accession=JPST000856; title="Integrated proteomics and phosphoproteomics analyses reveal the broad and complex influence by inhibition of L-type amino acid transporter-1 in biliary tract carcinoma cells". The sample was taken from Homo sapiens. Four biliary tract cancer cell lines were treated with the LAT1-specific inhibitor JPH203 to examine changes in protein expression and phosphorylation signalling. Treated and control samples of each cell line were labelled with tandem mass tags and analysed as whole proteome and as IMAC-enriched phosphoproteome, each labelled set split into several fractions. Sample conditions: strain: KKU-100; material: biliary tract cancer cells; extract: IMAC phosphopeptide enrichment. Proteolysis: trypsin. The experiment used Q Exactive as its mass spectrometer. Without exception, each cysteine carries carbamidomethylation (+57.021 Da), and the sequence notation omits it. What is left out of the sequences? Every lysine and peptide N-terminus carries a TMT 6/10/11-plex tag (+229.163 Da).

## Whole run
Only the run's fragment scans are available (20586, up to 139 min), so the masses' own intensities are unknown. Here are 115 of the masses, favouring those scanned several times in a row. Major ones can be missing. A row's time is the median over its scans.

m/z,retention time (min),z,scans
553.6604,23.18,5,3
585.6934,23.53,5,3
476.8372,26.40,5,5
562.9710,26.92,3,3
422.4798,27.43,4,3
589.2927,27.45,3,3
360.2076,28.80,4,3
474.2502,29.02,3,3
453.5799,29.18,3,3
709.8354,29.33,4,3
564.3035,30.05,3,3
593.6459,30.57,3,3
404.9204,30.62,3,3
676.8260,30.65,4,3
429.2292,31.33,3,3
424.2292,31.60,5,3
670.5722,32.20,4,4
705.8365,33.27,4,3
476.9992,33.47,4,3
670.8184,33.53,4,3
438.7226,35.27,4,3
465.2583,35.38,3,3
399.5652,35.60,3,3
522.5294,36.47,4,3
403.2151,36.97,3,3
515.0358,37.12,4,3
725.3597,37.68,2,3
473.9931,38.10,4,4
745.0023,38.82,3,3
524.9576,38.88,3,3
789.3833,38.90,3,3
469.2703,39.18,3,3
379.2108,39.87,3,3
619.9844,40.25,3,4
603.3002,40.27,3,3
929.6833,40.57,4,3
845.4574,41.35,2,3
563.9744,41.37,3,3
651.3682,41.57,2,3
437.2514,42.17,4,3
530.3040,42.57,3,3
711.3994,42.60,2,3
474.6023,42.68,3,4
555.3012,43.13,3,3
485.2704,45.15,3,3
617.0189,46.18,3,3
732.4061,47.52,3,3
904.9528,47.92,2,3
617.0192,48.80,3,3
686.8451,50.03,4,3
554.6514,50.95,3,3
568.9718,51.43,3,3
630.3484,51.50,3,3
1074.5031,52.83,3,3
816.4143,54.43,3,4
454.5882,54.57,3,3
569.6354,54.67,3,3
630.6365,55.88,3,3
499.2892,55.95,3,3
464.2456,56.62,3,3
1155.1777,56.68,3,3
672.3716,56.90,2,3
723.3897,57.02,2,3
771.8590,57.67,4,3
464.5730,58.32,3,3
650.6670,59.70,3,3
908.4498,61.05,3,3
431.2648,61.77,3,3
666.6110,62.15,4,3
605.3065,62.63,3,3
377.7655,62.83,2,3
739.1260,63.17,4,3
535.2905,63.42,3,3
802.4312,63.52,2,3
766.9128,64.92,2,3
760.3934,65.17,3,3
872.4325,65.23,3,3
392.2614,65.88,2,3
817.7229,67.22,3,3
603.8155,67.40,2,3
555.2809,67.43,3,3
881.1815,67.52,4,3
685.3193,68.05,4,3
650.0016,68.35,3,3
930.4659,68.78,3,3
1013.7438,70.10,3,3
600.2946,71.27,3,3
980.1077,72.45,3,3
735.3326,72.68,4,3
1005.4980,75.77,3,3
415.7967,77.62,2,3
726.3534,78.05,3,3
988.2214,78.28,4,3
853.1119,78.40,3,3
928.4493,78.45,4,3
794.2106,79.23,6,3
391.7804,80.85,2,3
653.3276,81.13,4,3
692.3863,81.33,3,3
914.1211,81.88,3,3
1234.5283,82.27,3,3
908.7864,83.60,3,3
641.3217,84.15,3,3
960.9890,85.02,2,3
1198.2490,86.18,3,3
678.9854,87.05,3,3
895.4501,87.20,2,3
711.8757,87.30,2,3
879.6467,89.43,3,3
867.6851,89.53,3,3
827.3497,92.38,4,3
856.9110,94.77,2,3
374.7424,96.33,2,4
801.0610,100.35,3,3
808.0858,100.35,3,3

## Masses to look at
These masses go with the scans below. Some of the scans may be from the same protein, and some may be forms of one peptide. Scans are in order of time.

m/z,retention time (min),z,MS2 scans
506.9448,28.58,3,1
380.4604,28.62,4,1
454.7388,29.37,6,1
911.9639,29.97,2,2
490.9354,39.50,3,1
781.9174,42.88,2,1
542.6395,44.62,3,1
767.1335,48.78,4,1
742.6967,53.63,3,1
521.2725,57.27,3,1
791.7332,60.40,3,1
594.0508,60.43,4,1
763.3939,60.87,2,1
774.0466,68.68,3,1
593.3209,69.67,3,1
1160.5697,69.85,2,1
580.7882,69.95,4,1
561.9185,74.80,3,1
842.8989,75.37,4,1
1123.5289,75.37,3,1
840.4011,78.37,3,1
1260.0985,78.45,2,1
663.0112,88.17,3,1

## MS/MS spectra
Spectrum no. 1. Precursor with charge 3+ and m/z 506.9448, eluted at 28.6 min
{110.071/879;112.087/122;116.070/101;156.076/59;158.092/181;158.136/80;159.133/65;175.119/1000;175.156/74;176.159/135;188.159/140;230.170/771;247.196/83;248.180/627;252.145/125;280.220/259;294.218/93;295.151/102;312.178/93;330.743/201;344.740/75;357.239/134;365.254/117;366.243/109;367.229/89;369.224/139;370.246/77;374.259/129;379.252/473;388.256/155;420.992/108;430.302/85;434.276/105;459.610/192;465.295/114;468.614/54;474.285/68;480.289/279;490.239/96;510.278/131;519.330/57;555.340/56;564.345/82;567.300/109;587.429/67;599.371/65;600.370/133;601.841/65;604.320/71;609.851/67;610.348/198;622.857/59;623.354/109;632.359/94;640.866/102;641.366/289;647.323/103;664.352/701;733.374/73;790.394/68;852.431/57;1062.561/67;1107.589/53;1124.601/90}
Assignments:
ion	m/z
imm(H)	110.071
imm(R-NH3)	112.087
y1-NH3	158.092
y1	175.119
intact tag	230.170
b1^2	294.218
y2-NH3	295.151
y2	312.178
b2^2	344.740
b3-H3PO4^2	379.252
p-H3PO4^3	474.285
internal-PGPTH	490.239
y4	510.278
b7-H3PO4^2	555.340
y5	567.300
b1	587.429
y6-NH3	647.323
y6	664.352
y7-H3PO4	733.374
Sequence: KTS(+79.97)PGPTHR [high]
Protein: KN motif and ankyrin repeat domain-containing protein 1 (KANK1, Q14678)

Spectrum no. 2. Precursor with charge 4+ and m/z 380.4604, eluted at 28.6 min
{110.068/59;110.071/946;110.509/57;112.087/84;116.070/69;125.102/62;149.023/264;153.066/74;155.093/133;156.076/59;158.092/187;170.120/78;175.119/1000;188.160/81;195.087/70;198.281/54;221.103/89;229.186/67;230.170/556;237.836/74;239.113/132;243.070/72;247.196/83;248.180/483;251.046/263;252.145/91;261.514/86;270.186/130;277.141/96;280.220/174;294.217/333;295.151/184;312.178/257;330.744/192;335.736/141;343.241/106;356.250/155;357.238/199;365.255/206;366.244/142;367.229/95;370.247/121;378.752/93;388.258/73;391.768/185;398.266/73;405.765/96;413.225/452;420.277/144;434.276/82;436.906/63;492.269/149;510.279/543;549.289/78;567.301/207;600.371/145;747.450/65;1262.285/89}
Same neutral mass as scan 1, at another charge and at about the same time. A modification may sit on another residue here, which would move the fragments between the two sites. Shared peaks include scan 1's b1^2, y1, y2, y4 and y5.
Assignments:
ion	m/z
imm(H)	110.071
imm(R-NH3)	112.087
y1-NH3	158.092
y1	175.119
internal-TH-H2O	221.103
intact tag	230.170
internal-TH	239.113
b1^2	294.217
y2-NH3	295.151
y2	312.178
b2-H3PO4^2	335.736
y3	413.225
y4-H2O	492.269
y4	510.279
y5-H2O	549.289
y5	567.301
Sequence: KT(+79.97)SPGPTHR [medium]; or KTS(+79.97)PGPTHR [very low]
Protein: KN motif and ankyrin repeat domain-containing protein 1 (KANK1, Q14678)

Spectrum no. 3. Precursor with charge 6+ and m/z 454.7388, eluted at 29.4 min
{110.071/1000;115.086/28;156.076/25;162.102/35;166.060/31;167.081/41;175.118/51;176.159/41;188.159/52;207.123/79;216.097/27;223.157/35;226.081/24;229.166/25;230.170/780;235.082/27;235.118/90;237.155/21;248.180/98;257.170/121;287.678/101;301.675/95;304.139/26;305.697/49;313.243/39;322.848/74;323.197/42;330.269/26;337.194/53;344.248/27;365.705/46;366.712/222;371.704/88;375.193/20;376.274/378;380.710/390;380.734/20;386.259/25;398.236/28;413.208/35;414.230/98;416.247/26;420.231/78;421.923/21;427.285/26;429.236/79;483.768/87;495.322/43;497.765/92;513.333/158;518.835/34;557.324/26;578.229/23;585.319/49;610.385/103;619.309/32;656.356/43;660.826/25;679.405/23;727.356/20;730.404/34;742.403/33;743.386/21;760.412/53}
Assignments:
ion	m/z
imm(H)	110.071
internal-PH-CO	207.123
internal-NT	216.097
intact tag	230.170
internal-PH	235.118
b2^2	237.155
y2^2	257.170
b3^2	301.675
y3^2	305.697
b4^2	337.194
b5-H2O^2	371.704
b8^3	375.193
y1	376.274
b5^2	380.710
b9^3	413.208
b6-H2O^2	420.231
b6^2	429.236
y2-H2O	495.322
b7^2	497.765
y2	513.333
y5-H3PO4^2	518.835
b3-NH3	585.319
y3	610.385
b9^2	619.309
b4-NH3	656.356
b10-H2O^2	660.826
y4-H3PO4	679.405
b5-H2O	742.403
b5-NH3	743.386
b5	760.412
Sequence: RSEASPHENTNHKS(+79.97)PHK [fairly high]; or RSEASPHENT(+79.97)NHKSPHK [very low]
Protein: Palmdelphin (PALMD, Q9NP74)

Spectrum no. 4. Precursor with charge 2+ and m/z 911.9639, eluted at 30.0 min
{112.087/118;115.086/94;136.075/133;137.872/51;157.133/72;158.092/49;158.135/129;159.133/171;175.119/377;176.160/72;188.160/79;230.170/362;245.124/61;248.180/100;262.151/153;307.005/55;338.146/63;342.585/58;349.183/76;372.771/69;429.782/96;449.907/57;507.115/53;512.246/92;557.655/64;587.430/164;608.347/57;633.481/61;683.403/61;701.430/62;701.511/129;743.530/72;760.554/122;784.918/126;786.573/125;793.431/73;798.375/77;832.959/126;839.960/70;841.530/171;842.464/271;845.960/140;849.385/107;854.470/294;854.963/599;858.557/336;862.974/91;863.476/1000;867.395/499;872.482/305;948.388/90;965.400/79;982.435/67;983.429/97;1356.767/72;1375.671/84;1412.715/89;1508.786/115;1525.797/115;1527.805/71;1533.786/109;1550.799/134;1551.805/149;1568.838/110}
Assignments:
ion	m/z
imm(R-NH3)	112.087
imm(Y)	136.075
y1-NH3	158.092
y1	175.119
intact tag	230.170
y2-NH3	245.124
y2	262.151
y3	349.183
y4	512.246
b1	587.430
b2	743.530
y7	798.375
b3-NH3	841.530
b3	858.557
p-H3PO4^2	862.974
y8-H3PO4	867.395
Sequence: KRDS(+79.97)QGTYSSR [fairly high]; or KRDSQGT(+79.97)YSSR [very low]
Protein: 182 kDa tankyrase-1-binding protein (TNKS1BP1, Q9C0C2)

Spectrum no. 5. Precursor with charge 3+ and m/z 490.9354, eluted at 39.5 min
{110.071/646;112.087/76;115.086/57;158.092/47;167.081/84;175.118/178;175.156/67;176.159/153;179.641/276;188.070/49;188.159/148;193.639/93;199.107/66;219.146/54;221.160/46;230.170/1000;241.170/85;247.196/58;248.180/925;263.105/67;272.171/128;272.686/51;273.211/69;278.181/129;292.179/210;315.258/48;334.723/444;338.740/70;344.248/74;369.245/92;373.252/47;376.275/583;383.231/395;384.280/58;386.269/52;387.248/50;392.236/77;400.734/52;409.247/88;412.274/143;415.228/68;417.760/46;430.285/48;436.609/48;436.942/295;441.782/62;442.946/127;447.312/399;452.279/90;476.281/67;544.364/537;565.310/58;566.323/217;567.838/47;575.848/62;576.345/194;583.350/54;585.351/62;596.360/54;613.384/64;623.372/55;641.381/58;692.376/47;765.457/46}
Assignments:
ion	m/z
imm(R-NH3)	112.087
b1^2	193.639
intact tag	230.170
y3^2	272.686
y1	376.275
b1	386.269
b5-H3PO4^2	415.228
y2-NH3	430.285
y2	447.312
y3	544.364
b3-CH4SO	583.350
y4-H3PO4	613.384
Sequence: RM(+15.99)NLS(+79.97)PAK [high]
Protein: Serine protease FAM111B (FAM111B, Q6SJ93)

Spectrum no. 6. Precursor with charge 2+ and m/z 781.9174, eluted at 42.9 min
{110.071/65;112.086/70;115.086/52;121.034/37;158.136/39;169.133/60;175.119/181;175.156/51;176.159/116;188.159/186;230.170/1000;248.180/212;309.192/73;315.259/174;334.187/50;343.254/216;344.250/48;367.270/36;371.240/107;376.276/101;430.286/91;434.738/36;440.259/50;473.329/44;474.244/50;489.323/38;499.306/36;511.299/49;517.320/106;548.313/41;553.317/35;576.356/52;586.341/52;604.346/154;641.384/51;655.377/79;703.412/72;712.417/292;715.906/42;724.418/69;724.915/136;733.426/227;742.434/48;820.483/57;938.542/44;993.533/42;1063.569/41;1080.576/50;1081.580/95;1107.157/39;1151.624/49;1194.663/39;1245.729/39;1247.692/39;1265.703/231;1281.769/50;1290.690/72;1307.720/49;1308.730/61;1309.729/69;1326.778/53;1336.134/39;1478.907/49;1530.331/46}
Assignments:
ion	m/z
imm(R-NH3)	112.086
y1	175.119
intact tag	230.170
a1	315.259
b1	343.254
y3	371.240
b2	430.286
y4-H3PO4	440.259
a3	489.323
b3-H2O	499.306
y5-H3PO4	511.299
b3	517.320
a4	576.356
b4-H2O	586.341
b4	604.346
Sequence: LSSSPPRAS(+79.97)PVR [high]
Protein: Ubiquitin carboxyl-terminal hydrolase 20 (USP20, Q9Y2K6)

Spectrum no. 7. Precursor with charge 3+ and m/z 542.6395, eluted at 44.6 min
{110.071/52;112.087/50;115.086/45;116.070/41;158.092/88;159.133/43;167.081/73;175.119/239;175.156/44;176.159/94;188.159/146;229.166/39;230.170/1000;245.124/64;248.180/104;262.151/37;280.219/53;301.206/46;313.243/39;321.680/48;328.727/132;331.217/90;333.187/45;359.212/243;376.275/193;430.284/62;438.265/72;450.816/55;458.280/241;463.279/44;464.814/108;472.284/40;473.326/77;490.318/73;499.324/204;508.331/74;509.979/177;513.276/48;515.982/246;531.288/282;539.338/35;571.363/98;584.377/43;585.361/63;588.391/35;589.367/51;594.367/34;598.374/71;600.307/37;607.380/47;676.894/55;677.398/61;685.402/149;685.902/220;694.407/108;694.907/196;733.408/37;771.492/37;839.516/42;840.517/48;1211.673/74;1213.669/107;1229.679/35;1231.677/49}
Assignments:
ion	m/z
imm(R-NH3)	112.087
y1-NH3	158.092
y1	175.119
intact tag	230.170
y2-NH3	245.124
y2	262.151
a1	331.217
y3	333.187
b1	359.212
a2	430.284
b2	458.280
b4^2	464.814
b5-H3PO4^2	499.324
p-H3PO4^3	509.979
y5-H2O	513.276
y5	531.288
b3	571.363
y9-H3PO4^2	585.361
b7-H3PO4^2	598.374
y6-H3PO4	600.307
Sequence: EVIKS(+79.97)PTASR [high]
Protein: SAM and SH3 domain-containing protein 1 (SASH1, O94885)

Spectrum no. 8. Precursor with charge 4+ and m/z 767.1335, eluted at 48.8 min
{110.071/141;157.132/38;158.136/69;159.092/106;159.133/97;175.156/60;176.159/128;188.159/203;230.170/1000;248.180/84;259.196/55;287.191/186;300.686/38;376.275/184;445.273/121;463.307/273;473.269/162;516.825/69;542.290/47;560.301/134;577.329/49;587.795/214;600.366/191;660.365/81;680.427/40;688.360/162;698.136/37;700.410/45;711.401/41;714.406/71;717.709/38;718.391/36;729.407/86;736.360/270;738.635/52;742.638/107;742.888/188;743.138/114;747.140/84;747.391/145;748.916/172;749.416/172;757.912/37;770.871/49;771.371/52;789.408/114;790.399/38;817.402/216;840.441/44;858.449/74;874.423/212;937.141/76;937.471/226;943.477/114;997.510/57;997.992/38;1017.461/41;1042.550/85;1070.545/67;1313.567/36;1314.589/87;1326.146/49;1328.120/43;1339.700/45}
Assignments:
ion	m/z
imm(H)	110.071
imm(W)	159.092
intact tag	230.170
a1	259.196
b1	287.191
y3^2	300.686
y1	376.275
a2	445.273
y2	463.307
b2	473.269
b3-H2O	542.290
b3	560.301
y7^2	587.795
y3	600.366
a4	660.365
b4	688.360
y4-H2O	711.401
b9^2	714.406
y4	729.407
y10^2	736.360
p-H3PO4^4	742.638
p-H3PO4^4 13C	742.888
p-H3PO4^4 13C2	743.138
b10-H3PO4^2	748.916
b10-H3PO4^2 13C	749.416
y11-H3PO4^2	770.871
y11-H3PO4^2 13C	771.371
a5	789.408
b5	817.402
y5-H2O	840.441
y5	858.449
b6	874.423
b13-H2O^2	937.471
a8	1042.550
b8	1070.545
Sequence: GWSQEGPVKS(+79.97)PAECREEHSK [high]
Protein: 182 kDa tankyrase-1-binding protein (TNKS1BP1, Q9C0C2)

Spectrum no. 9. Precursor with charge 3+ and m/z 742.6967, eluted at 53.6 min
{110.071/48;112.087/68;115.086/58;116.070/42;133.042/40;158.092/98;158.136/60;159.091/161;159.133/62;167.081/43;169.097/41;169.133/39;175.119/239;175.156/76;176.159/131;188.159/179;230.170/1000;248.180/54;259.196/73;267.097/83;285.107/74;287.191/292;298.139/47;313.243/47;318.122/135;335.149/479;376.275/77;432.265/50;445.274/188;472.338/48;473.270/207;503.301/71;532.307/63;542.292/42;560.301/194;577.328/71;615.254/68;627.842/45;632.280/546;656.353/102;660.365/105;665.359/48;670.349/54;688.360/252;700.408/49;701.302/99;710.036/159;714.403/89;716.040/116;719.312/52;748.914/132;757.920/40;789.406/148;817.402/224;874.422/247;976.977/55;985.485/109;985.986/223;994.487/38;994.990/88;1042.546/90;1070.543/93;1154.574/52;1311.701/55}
Relative to scan 8, this peptide measures about 839.44 Da lighter. The peaks in common include scan 8's b1, b2, b3, b4, b5, b6, b8 and b9^2.
Assignments:
ion	m/z
imm(R-NH3)	112.087
imm(C(cam))	133.042
y1-NH3	158.092
imm(W)	159.091
internal-PA	169.097
y1	175.119
intact tag	230.170
a1	259.196
b1	287.191
internal-PAE	298.139
y2-NH3	318.122
y2	335.149
a2	445.274
b2	473.270
a3	532.307
b3-H2O	542.292
b3	560.301
y5-NH3	615.254
y9-H3PO4^2	627.842
y5	632.280
y10-H3PO4^2	656.353
a4	660.365
b4-H2O	670.349
b4	688.360
y6-H3PO4	701.302
p-H3PO4^3	710.036
b9^2	714.403
b10-H3PO4^2	748.914
a5	789.406
b5	817.402
b6	874.422
a8	1042.546
b8	1070.543
y10-H3PO4	1311.701
Sequence: GWSQEGPVKS(+79.97)PAECR [high]
Protein: 182 kDa tankyrase-1-binding protein (TNKS1BP1, Q9C0C2)

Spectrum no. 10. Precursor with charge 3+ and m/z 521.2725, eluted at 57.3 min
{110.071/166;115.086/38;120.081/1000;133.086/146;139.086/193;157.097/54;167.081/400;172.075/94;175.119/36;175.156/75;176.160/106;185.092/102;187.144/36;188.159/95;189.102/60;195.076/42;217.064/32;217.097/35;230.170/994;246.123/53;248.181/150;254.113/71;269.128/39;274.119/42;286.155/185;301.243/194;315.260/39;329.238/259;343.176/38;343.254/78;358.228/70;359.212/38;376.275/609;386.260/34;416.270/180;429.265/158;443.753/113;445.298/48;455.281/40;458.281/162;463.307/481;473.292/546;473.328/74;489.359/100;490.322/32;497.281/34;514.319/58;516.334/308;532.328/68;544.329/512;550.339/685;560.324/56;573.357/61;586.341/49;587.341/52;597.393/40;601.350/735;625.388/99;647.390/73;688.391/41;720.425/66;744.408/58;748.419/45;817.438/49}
Assignments:
ion	m/z
imm(F)	120.081
internal-PS-CO	157.097
internal-PS-H2O	167.081
internal-PS	185.092
intact tag	230.170
a1	301.243
b1	329.238
y1	376.275
b2	416.270
a3	445.298
b3-H2O	455.281
y2	463.307
b3	473.292
a4	516.334
y3-H2O	532.328
b4	544.329
y3	550.339
a5	573.357
b5	601.350
y4	647.390
a6	720.425
b6	748.419
b7-H3PO4	817.438
Sequence: VSGAGFS(+79.97)PSSK [high]
Protein: 182 kDa tankyrase-1-binding protein (TNKS1BP1, Q9C0C2)

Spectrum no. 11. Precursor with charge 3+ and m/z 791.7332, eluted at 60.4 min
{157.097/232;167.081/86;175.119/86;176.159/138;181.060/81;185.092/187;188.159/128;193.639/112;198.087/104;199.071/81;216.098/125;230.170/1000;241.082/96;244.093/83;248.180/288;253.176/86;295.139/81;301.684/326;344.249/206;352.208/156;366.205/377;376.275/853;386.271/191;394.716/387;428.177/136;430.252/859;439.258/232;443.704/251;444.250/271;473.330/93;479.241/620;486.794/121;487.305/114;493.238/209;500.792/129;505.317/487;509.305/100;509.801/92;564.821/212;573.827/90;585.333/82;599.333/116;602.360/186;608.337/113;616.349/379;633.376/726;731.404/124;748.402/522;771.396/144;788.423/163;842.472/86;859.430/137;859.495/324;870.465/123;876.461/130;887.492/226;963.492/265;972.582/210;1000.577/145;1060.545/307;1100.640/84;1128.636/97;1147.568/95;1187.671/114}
Assignments:
ion	m/z
internal-GV	157.097
internal-SP-H2O	167.081
internal-SP	185.092
b1^2	193.639
internal-QS-H2O	198.087
internal-QS	216.098
intact tag	230.170
internal-QD	244.093
b3-H3PO4^2	301.684
b4-H3PO4^2	366.205
y1	376.275
b1	386.271
b5-H3PO4^2	394.716
internal-PSQD	428.177
b5^2	443.704
b6-H3PO4^2	444.250
y2-H2O	487.305
b6^2	493.238
b7-H3PO4^2	500.792
y2	505.317
b8-H3PO4^2	564.821
b3-H3PO4	602.360
b9-H3PO4^2	608.337
y3-NH3	616.349
y3	633.376
b4-H3PO4	731.404
y4	748.402
b5-H3PO4	788.423
y5-NH3	859.430
y5	876.461
b6-H3PO4	887.492
y6	963.492
b7-H3PO4	1000.577
y7	1060.545
b8-H3PO4	1128.636
y8	1147.568
Sequence: RFS(+79.97)EGVLQSPSQDQEK [high]
Protein: 182 kDa tankyrase-1-binding protein (TNKS1BP1, Q9C0C2)

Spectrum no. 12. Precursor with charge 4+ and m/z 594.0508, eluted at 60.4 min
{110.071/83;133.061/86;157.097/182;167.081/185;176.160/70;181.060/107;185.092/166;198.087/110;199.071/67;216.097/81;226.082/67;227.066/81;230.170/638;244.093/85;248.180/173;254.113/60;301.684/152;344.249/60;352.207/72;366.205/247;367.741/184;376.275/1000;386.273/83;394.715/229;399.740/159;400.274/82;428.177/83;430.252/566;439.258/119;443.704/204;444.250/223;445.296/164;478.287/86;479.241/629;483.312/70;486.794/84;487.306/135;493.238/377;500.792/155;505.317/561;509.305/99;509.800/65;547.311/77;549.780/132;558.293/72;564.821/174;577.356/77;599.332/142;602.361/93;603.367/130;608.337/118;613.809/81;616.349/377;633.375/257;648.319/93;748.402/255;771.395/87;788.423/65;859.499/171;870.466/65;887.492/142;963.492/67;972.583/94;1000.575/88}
The same neutral mass as scan 11, at another charge and at about the same time. Recurring here: that scan's b1, b5^2, b6^2, y1, y2, y3, y4 and y6.
Assignments:
ion	m/z
internal-GV	157.097
internal-SP-H2O	167.081
internal-SP	185.092
internal-QS-H2O	198.087
internal-QS	216.097
intact tag	230.170
internal-QD	244.093
b3-H3PO4^2	301.684
b4-H3PO4^2	366.205
y1	376.275
b1	386.273
b5-H3PO4^2	394.715
internal-PSQD	428.177
b5^2	443.704
b6-H3PO4^2	444.250
y2-H2O	487.306
b6^2	493.238
b7-H3PO4^2	500.792
y2	505.317
b7^2	549.780
b8-H3PO4^2	564.821
b3-H3PO4	602.361
b9-H3PO4^2	608.337
b8^2	613.809
y3-NH3	616.349
y3	633.375
b9-H2O^2	648.319
y4	748.402
b5-H3PO4	788.423
b6-H3PO4	887.492
y6	963.492
b7-H3PO4	1000.575
Sequence: RFS(+79.97)EGVLQSPSQDQEK [high]
Protein: 182 kDa tankyrase-1-binding protein (TNKS1BP1, Q9C0C2)

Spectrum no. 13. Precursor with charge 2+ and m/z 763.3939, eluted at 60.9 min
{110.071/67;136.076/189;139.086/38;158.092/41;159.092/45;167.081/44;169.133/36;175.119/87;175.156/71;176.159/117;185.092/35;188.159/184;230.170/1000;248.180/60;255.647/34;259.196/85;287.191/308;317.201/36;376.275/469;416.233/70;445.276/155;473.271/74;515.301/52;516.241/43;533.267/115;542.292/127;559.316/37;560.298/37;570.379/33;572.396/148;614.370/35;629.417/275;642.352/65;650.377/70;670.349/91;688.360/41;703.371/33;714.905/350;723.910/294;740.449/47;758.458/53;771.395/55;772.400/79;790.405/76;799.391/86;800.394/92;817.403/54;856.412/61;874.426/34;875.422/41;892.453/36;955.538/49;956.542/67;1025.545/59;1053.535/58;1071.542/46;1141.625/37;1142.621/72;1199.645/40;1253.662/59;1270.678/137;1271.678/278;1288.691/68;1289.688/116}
Relative to scan 8, this peptide measures about 1539.73 Da lighter. Recurring here: scan 8's b1, b2 and y1.
Assignments:
ion	m/z
imm(W)	159.092
intact tag	230.170
a1	259.196
b1	287.191
y1	376.275
a2	445.276
b2	473.271
b3-H3PO4	542.292
y3	572.396
y4	629.417
b4-H3PO4	670.349
y5-H2O	740.449
y5	758.458
b5-H3PO4	799.391
b6-H3PO4	856.412
y7-H3PO4	955.538
y8-H3PO4	1141.625
Sequence: GWS(+79.97)QEGPVK [high]
Protein: 182 kDa tankyrase-1-binding protein (TNKS1BP1, Q9C0C2)

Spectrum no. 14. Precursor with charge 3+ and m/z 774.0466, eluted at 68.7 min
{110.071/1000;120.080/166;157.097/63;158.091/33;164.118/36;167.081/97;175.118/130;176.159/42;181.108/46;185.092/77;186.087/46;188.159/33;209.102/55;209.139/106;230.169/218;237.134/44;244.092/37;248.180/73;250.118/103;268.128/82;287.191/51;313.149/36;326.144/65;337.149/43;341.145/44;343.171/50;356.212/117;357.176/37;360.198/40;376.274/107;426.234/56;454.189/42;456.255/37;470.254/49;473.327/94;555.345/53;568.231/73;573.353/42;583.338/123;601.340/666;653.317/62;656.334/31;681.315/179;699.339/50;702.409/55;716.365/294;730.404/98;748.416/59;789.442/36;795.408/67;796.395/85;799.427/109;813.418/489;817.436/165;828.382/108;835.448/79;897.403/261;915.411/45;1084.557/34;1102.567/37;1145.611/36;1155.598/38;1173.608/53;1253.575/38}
Assignments:
ion	m/z
imm(H)	110.071
imm(F)	120.080
internal-SP-CO	157.097
y1-NH3	158.091
internal-SP-H2O	167.081
y1	175.118
internal-AH-CO	181.108
internal-SP	185.092
internal-GQ	186.087
internal-AH	209.102
internal-HV-CO	209.139
intact tag	230.169
internal-HV	237.134
internal-DGA	244.092
b1	287.191
internal-PDGA	341.145
y3-NH3	343.171
b2-H3PO4	356.212
internal-PSTA	357.176
y3	360.198
b2	454.189
y4-NH3	456.255
b4-H3PO4	470.254
b4	568.231
b5-H3PO4	583.338
y6	601.340
a5	653.317
b5	681.315
y7-NH3	699.339
y7	716.365
b6-H3PO4	730.404
y8-H2O	795.408
y8-NH3	796.395
y8	813.418
b7-H3PO4	817.436
b6	828.382
b7-H2O	897.403
b7	915.411
b10-H3PO4	1102.567
b11-H3PO4	1173.608
b11-H2O	1253.575
Sequence: GS(+79.97)GGLFSPSTAHVPDGALGQR [high]
Protein: 182 kDa tankyrase-1-binding protein (TNKS1BP1, Q9C0C2)

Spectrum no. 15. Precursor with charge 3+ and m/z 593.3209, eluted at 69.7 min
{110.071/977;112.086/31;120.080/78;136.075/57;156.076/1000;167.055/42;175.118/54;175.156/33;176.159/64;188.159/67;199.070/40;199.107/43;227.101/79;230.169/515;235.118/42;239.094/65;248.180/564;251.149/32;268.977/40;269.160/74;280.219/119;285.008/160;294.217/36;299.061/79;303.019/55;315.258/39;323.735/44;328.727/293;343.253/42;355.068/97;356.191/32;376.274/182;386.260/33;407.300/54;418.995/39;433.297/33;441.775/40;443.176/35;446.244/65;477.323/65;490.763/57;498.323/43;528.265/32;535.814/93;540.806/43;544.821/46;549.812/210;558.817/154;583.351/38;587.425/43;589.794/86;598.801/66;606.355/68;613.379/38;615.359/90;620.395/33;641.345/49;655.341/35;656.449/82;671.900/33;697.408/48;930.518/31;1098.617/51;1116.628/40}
Assignments:
ion	m/z
imm(H)	110.071
y1	156.076
internal-PE-CO	199.107
internal-PE	227.101
intact tag	230.169
y2-H2O	251.149
y2	269.160
b1^2	294.217
b2-H3PO4^2	328.727
y3	356.191
b4-H3PO4^2	441.775
internal-PESE	443.176
b4^2	490.763
b6-H3PO4^2	549.812
b1	587.425
b6-H2O^2	589.794
b6^2	598.801
b7-H3PO4^2	606.355
b7^2	655.341
b2-H3PO4	656.449
b6-H3PO4	1098.617
Sequence: KS(+79.97)PESEILSLH [high]
Protein: Microtubule-actin cross-linking factor 1, isoforms 6/7 (MACF1, O94854)

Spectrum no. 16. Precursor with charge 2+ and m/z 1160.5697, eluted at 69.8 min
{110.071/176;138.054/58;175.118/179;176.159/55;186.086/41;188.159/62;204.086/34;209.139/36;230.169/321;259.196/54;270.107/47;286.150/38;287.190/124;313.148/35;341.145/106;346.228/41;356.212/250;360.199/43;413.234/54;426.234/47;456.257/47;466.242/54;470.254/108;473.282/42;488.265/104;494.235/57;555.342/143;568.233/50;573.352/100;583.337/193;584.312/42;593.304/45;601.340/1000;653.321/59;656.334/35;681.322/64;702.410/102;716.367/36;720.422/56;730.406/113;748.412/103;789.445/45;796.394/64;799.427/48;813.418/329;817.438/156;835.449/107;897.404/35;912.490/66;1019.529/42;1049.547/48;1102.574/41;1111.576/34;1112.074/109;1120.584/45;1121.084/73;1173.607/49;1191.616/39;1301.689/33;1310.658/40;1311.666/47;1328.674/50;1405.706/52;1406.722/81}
Same neutral mass as scan 14, in a different charge state. Recurring here: that scan's b1, b4, b5, y1, y3, y6, y7 and y8.
Assignments:
ion	m/z
imm(H)	110.071
y1	175.118
internal-GQ	186.086
intact tag	230.169
a1	259.196
internal-PDG	270.107
y2-NH3	286.150
b1	287.190
internal-PDGA	341.145
b2-H3PO4	356.212
y3	360.199
b3-H3PO4	413.234
y4-NH3	456.257
b4-H3PO4	470.254
y4	473.282
internal-PSTAH	494.235
b4	568.233
b5-H3PO4	583.337
y6-NH3	584.312
internal-PSTAHV	593.304
y6	601.340
a5	653.321
b5	681.322
y7	716.367
b6-H3PO4	730.406
y8-NH3	796.394
y8	813.418
b7-H3PO4	817.438
b7-H2O	897.404
y9	912.490
y10	1049.547
b10-H3PO4	1102.574
p-H3PO4^2	1111.576
y11	1120.584
b11-H3PO4	1173.607
b12-H3PO4	1310.658
b12-H3PO4 13C	1311.666
y14	1405.706
y14 13C	1406.722
Sequence: GS(+79.97)GGLFSPSTAHVPDGALGQR [high]
Protein: 182 kDa tankyrase-1-binding protein (TNKS1BP1, Q9C0C2)

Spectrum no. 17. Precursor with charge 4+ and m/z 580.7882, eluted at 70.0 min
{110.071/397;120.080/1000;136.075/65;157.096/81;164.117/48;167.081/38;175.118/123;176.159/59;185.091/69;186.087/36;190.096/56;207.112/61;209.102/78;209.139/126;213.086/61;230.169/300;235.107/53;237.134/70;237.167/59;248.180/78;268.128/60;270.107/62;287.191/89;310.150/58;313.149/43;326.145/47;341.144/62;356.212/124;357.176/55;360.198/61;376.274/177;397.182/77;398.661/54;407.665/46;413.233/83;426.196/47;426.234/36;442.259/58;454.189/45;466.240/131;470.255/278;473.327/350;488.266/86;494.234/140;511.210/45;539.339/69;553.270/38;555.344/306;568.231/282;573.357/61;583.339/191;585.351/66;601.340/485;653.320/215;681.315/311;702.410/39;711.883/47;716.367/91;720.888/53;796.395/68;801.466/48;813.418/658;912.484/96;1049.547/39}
The same neutral mass as scan 16, at another charge and at about the same time. Recurring here: that scan's b5, y1, y3, y6, y7, y8, y9 and y10.
Assignments:
ion	m/z
imm(H)	110.071
imm(F)	120.080
internal-SP-CO	157.096
internal-SP-H2O	167.081
y1	175.118
internal-SP	185.091
internal-GQ	186.087
internal-FS-CO	207.112
internal-AH	209.102
internal-HV-CO	209.139
internal-PD	213.086
intact tag	230.169
internal-FS	235.107
internal-HV	237.134
internal-PDG	270.107
b1	287.191
internal-TAH	310.150
internal-PDGA	341.144
b2-H3PO4	356.212
internal-PSTA	357.176
y3	360.198
internal-STAH	397.182
b3-H3PO4	413.233
a2	426.196
b2	454.189
b4-H3PO4	470.255
internal-PSTAH	494.234
b3	511.210
b4	568.231
b5-H3PO4	583.339
y6	601.340
a5	653.320
b5	681.315
y7	716.367
y8-NH3	796.395
y8	813.418
y9	912.484
y10	1049.547
Sequence: GS(+79.97)GGLFSPSTAHVPDGALGQR [high]
Protein: 182 kDa tankyrase-1-binding protein (TNKS1BP1, Q9C0C2)

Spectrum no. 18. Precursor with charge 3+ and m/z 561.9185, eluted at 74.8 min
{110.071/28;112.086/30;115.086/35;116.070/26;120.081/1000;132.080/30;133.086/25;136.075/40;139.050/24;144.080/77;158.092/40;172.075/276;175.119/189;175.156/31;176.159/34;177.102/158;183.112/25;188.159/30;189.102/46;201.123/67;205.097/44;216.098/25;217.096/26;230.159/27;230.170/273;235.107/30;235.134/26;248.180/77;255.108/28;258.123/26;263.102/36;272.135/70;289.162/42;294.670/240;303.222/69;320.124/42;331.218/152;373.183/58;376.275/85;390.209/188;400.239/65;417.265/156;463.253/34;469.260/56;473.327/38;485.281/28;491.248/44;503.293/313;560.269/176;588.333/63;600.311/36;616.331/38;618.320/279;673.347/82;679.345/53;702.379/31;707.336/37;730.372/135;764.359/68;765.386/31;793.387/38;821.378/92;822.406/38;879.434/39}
Assignments:
ion	m/z
imm(R-NH3)	112.086
imm(F)	120.081
y1-NH3	158.092
y1	175.119
internal-FG-CO	177.102
internal-FG	205.097
internal-TN	216.098
intact tag	230.170
internal-FD-CO	235.107
internal-FD	263.102
y2-NH3	272.135
y2	289.162
a1	303.222
internal-GFD	320.124
b1	331.218
y3-NH3	373.183
y3	390.209
a2	463.253
y4-H2O	485.281
b2	491.248
y4	503.293
b3-H3PO4	560.269
y5-H2O	600.311
y5	618.320
b4-H3PO4	707.336
b5-H3PO4	764.359
y6	765.386
b6-H3PO4	821.378
y7	822.406
y8	879.434
Sequence: TCS(+79.97)FGGFDLTNR [high]
Protein: SAM and SH3 domain-containing protein 1 (SASH1, O94885)

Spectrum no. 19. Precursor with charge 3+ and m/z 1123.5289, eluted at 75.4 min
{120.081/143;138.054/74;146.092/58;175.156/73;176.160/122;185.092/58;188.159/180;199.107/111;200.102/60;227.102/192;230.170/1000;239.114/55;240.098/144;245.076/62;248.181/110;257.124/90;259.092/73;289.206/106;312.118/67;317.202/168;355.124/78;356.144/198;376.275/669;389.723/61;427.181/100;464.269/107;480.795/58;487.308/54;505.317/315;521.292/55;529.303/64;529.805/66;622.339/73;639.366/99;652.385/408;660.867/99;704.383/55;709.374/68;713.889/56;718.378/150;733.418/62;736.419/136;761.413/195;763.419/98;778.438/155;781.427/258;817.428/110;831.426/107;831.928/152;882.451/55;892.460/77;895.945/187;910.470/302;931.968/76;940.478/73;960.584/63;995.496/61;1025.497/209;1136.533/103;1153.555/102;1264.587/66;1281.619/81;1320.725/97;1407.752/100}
Assignments:
ion	m/z
imm(F)	120.081
internal-SP	185.092
internal-PE-CO	199.107
internal-AQ	200.102
internal-PE	227.102
intact tag	230.170
internal-DE	245.076
internal-QQ	257.124
internal-EE	259.092
a1	289.206
b1	317.202
internal-PEE	356.144
y1	376.275
b5^2	389.723
internal-PEEA	427.181
b2	464.269
y2-H2O	487.308
y2	505.317
b3	521.292
b8-H3PO4^2	529.303
b8-H3PO4^2 13C	529.805
b4	622.339
y3	652.385
b12-H3PO4^2	718.378
b5-NH3	761.413
y4-H2O	763.419
b5	778.438
y4	781.427
b14-H3PO4^2	831.426
b14-H3PO4^2 13C	831.928
y5-H2O	892.460
b15-H3PO4^2	895.945
y5	910.470
b17-H3PO4^2	995.496
y6	1025.497
y7-NH3	1136.533
y7	1153.555
y8-NH3	1264.587
y8	1281.619
Sequence: SFGTRPLS(+79.97)SGFSPEEAQQQDEEFEK [low]; or SFGTRPLSSGFS(+79.97)PEEAQQQDEEFEK [low]
Protein: 182 kDa tankyrase-1-binding protein (TNKS1BP1, Q9C0C2)

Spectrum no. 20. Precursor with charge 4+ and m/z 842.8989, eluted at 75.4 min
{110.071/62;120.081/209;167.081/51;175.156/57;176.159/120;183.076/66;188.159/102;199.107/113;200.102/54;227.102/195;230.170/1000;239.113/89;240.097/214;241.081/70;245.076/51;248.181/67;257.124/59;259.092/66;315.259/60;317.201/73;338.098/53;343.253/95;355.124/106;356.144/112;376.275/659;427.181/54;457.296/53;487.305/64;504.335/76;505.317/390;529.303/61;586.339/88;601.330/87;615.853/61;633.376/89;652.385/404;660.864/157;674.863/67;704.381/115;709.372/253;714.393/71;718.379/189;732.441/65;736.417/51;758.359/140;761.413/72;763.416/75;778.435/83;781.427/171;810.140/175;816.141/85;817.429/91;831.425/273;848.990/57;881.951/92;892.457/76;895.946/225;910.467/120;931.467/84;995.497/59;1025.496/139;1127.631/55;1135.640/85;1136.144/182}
Assignments:
ion	m/z
imm(F)	120.081
internal-PE-CO	199.107
internal-AQ	200.102
internal-PE	227.102
intact tag	230.170
internal-EE-H2O	241.081
internal-DE	245.076
internal-QQ	257.124
internal-EE	259.092
b1	317.201
internal-PEE	356.144
y1	376.275
internal-PEEA	427.181
y2-H2O	487.305
y2	505.317
b8-H3PO4^2	529.303
b10-H3PO4^2	601.330
y3	652.385
b11-H3PO4^2	674.863
b12-H3PO4^2	718.379
b12-H2O^2	758.359
b5-NH3	761.413
y4-H2O	763.416
b5	778.435
y4	781.427
b14-H3PO4^2	831.425
y5-H2O	892.457
b15-H3PO4^2	895.946
y5	910.467
b16-H3PO4^2	931.467
b17-H3PO4^2	995.497
y6	1025.496
Sequence: SFGTRPLS(+79.97)SGFSPEEAQQQDEEFEK [fairly high]; or SFGTRPLSS(+79.97)GFSPEEAQQQDEEFEK [very low]
Protein: 182 kDa tankyrase-1-binding protein (TNKS1BP1, Q9C0C2)

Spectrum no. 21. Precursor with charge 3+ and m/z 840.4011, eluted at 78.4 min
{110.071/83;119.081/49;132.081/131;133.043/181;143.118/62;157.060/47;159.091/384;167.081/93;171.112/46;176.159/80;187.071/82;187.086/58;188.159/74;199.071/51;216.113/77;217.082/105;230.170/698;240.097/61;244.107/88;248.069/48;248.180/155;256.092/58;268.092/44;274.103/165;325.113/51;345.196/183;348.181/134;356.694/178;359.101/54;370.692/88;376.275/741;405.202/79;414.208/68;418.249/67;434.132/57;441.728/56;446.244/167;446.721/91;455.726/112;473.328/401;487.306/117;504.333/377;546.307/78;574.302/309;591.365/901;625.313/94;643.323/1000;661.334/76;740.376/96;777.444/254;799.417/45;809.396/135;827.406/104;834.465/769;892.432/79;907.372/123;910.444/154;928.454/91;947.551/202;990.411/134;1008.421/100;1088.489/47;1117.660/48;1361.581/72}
Assignments:
ion	m/z
imm(C(cam))	133.043
internal-GL-CO	143.118
imm(W)	159.091
internal-GL	171.112
internal-EG	187.071
internal-SE-H2O	199.071
internal-GW-CO	216.113
internal-SE	217.082
intact tag	230.170
internal-GW	244.107
internal-CS	248.069
internal-SEG-H2O	256.092
internal-SEG	274.103
b1	345.196
y1	376.275
a2	418.249
internal-CSEG	434.132
b2	446.244
y2-NH3	487.306
y2	504.333
a3	546.307
b3	574.302
y3	591.365
b4-H3PO4	643.323
b5-H3PO4	740.376
y4	777.444
b6-H3PO4	827.406
y5	834.465
b6-H2O	907.372
b7-H3PO4	928.454
y6	947.551
b7-H2O	1008.421
b8-H3PO4	1088.489
y8	1117.660
b11-H3PO4	1361.581
Sequence: DTQS(+79.97)PSTCSEGLLGWSQK [fairly high]
Protein: 182 kDa tankyrase-1-binding protein (TNKS1BP1, Q9C0C2)

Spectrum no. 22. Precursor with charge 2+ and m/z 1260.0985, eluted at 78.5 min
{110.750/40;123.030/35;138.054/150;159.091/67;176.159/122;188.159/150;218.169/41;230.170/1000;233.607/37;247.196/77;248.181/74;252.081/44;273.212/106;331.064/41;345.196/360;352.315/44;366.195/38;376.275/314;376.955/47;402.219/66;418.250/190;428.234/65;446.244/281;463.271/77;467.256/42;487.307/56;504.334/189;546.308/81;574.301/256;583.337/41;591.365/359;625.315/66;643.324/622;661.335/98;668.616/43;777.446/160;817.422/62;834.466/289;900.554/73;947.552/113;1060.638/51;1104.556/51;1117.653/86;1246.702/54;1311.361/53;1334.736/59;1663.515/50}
Assignments:
ion	m/z
imm(W)	159.091
intact tag	230.170
b1	345.196
y1	376.275
a2	418.250
b2-H2O	428.234
b2	446.244
y2-NH3	487.307
y2	504.334
a3	546.308
b3	574.301
y3	591.365
b4-H2O	643.324
b4	661.335
y4	777.446
y5	834.466
y6	947.552
y7	1060.638
y8	1117.653
y9	1246.702
Sequence: DTQSPS(+79.97)TCSEGLLGWSQK [low]; or DTQS(+79.97)PSTCSEGLLGWSQK [very low]; or DTQSPST(+79.97)CSEGLLGWSQK [very low]; or DTQSPSTCS(+79.97)EGLLGWSQK [very low]
Protein: 182 kDa tankyrase-1-binding protein (TNKS1BP1, Q9C0C2)

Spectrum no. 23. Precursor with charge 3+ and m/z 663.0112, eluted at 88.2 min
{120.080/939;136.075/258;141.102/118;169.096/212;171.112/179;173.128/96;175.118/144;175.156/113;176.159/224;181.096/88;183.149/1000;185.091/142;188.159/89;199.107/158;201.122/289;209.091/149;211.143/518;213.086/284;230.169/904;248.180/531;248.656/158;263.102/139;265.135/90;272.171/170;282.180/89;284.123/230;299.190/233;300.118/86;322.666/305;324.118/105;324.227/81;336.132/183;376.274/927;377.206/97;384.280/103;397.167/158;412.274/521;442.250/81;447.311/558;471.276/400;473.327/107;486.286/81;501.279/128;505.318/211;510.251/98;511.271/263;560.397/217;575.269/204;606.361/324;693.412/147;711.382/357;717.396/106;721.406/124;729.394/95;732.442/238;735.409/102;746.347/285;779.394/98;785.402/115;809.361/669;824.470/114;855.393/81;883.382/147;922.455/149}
Assignments:
ion	m/z
imm(F)	120.080
intact tag	230.169
internal-PSD	300.118
y1	376.274
b1	397.167
b2-H3PO4	412.274
y2	447.311
b2	510.251
y3	560.397
b5-H3PO4	711.382
y5	732.442
b5	809.361
b6-H3PO4	824.470
Sequence: S(+79.97)LPSDLAFN(+0.98)GDLAK [medium]; or S(+79.97)LPSDLAFNGDLAK selected as M+1 [very low]
Protein: 182 kDa tankyrase-1-binding protein (TNKS1BP1, Q9C0C2)

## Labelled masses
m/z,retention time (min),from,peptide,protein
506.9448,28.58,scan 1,KTS(+79.97)PGPTHR,KANK1
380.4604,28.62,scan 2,KT(+79.97)SPGPTHR (site uncertain),KANK1
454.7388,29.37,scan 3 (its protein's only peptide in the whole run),RSEASPHENTNHKS(+79.97)PHK (site uncertain),PALMD (rests on one peptide)
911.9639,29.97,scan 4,KRDS(+79.97)QGTYSSR (site uncertain),TNKS1BP1
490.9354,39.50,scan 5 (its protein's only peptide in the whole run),RM(+15.99)NLS(+79.97)PAK,FAM111B (rests on one peptide)
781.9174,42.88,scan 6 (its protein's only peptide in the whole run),LSSSPPRAS(+79.97)PVR,USP20 (rests on one peptide)
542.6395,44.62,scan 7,EVIKS(+79.97)PTASR,SASH1
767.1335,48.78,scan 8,GWSQEGPVKS(+79.97)PAECREEHSK,TNKS1BP1
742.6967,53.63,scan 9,GWSQEGPVKS(+79.97)PAECR,TNKS1BP1
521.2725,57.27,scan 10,VSGAGFS(+79.97)PSSK,TNKS1BP1
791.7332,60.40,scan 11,RFS(+79.97)EGVLQSPSQDQEK,TNKS1BP1
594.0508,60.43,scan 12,RFS(+79.97)EGVLQSPSQDQEK,TNKS1BP1
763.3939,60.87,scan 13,GWS(+79.97)QEGPVK,TNKS1BP1
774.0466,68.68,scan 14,GS(+79.97)GGLFSPSTAHVPDGALGQR,TNKS1BP1
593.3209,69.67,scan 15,KS(+79.97)PESEILSLH,MACF1
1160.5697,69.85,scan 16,GS(+79.97)GGLFSPSTAHVPDGALGQR,TNKS1BP1
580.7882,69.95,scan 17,GS(+79.97)GGLFSPSTAHVPDGALGQR,TNKS1BP1
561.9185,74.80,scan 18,TCS(+79.97)FGGFDLTNR,SASH1
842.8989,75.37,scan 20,SFGTRPLS(+79.97)SGFSPEEAQQQDEEFEK (site uncertain),TNKS1BP1
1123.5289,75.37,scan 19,SFGTRPLS(+79.97)SGFSPEEAQQQDEEFEK (site uncertain),TNKS1BP1
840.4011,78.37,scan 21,DTQS(+79.97)PSTCSEGLLGWSQK,TNKS1BP1
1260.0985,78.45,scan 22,DTQSPS(+79.97)TCSEGLLGWSQK (site uncertain),TNKS1BP1
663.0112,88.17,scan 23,S(+79.97)LPSDLAFN(+0.98)GDLAK (uncertain),TNKS1BP1

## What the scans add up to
- Scans 4, 8, 9, 10, 11, 12, 13, 14, 16, 17, 19, 20, 21, 22 and 23: 10 peptides of 182 kDa tankyrase-1-binding protein (TNKS1BP1, Q9C0C2). These scans cover residues 219-238, 244-257, 427-442, 709-726, 848-858, 976-1000, 1023-1043 and 1132-1142 of its 1729 residues.
- Scans 7 and 18: 2 peptides of SAM and SH3 domain-containing protein 1 (SASH1, O94885). These scans cover residues 405-416 and 438-447 of its 1247 residues.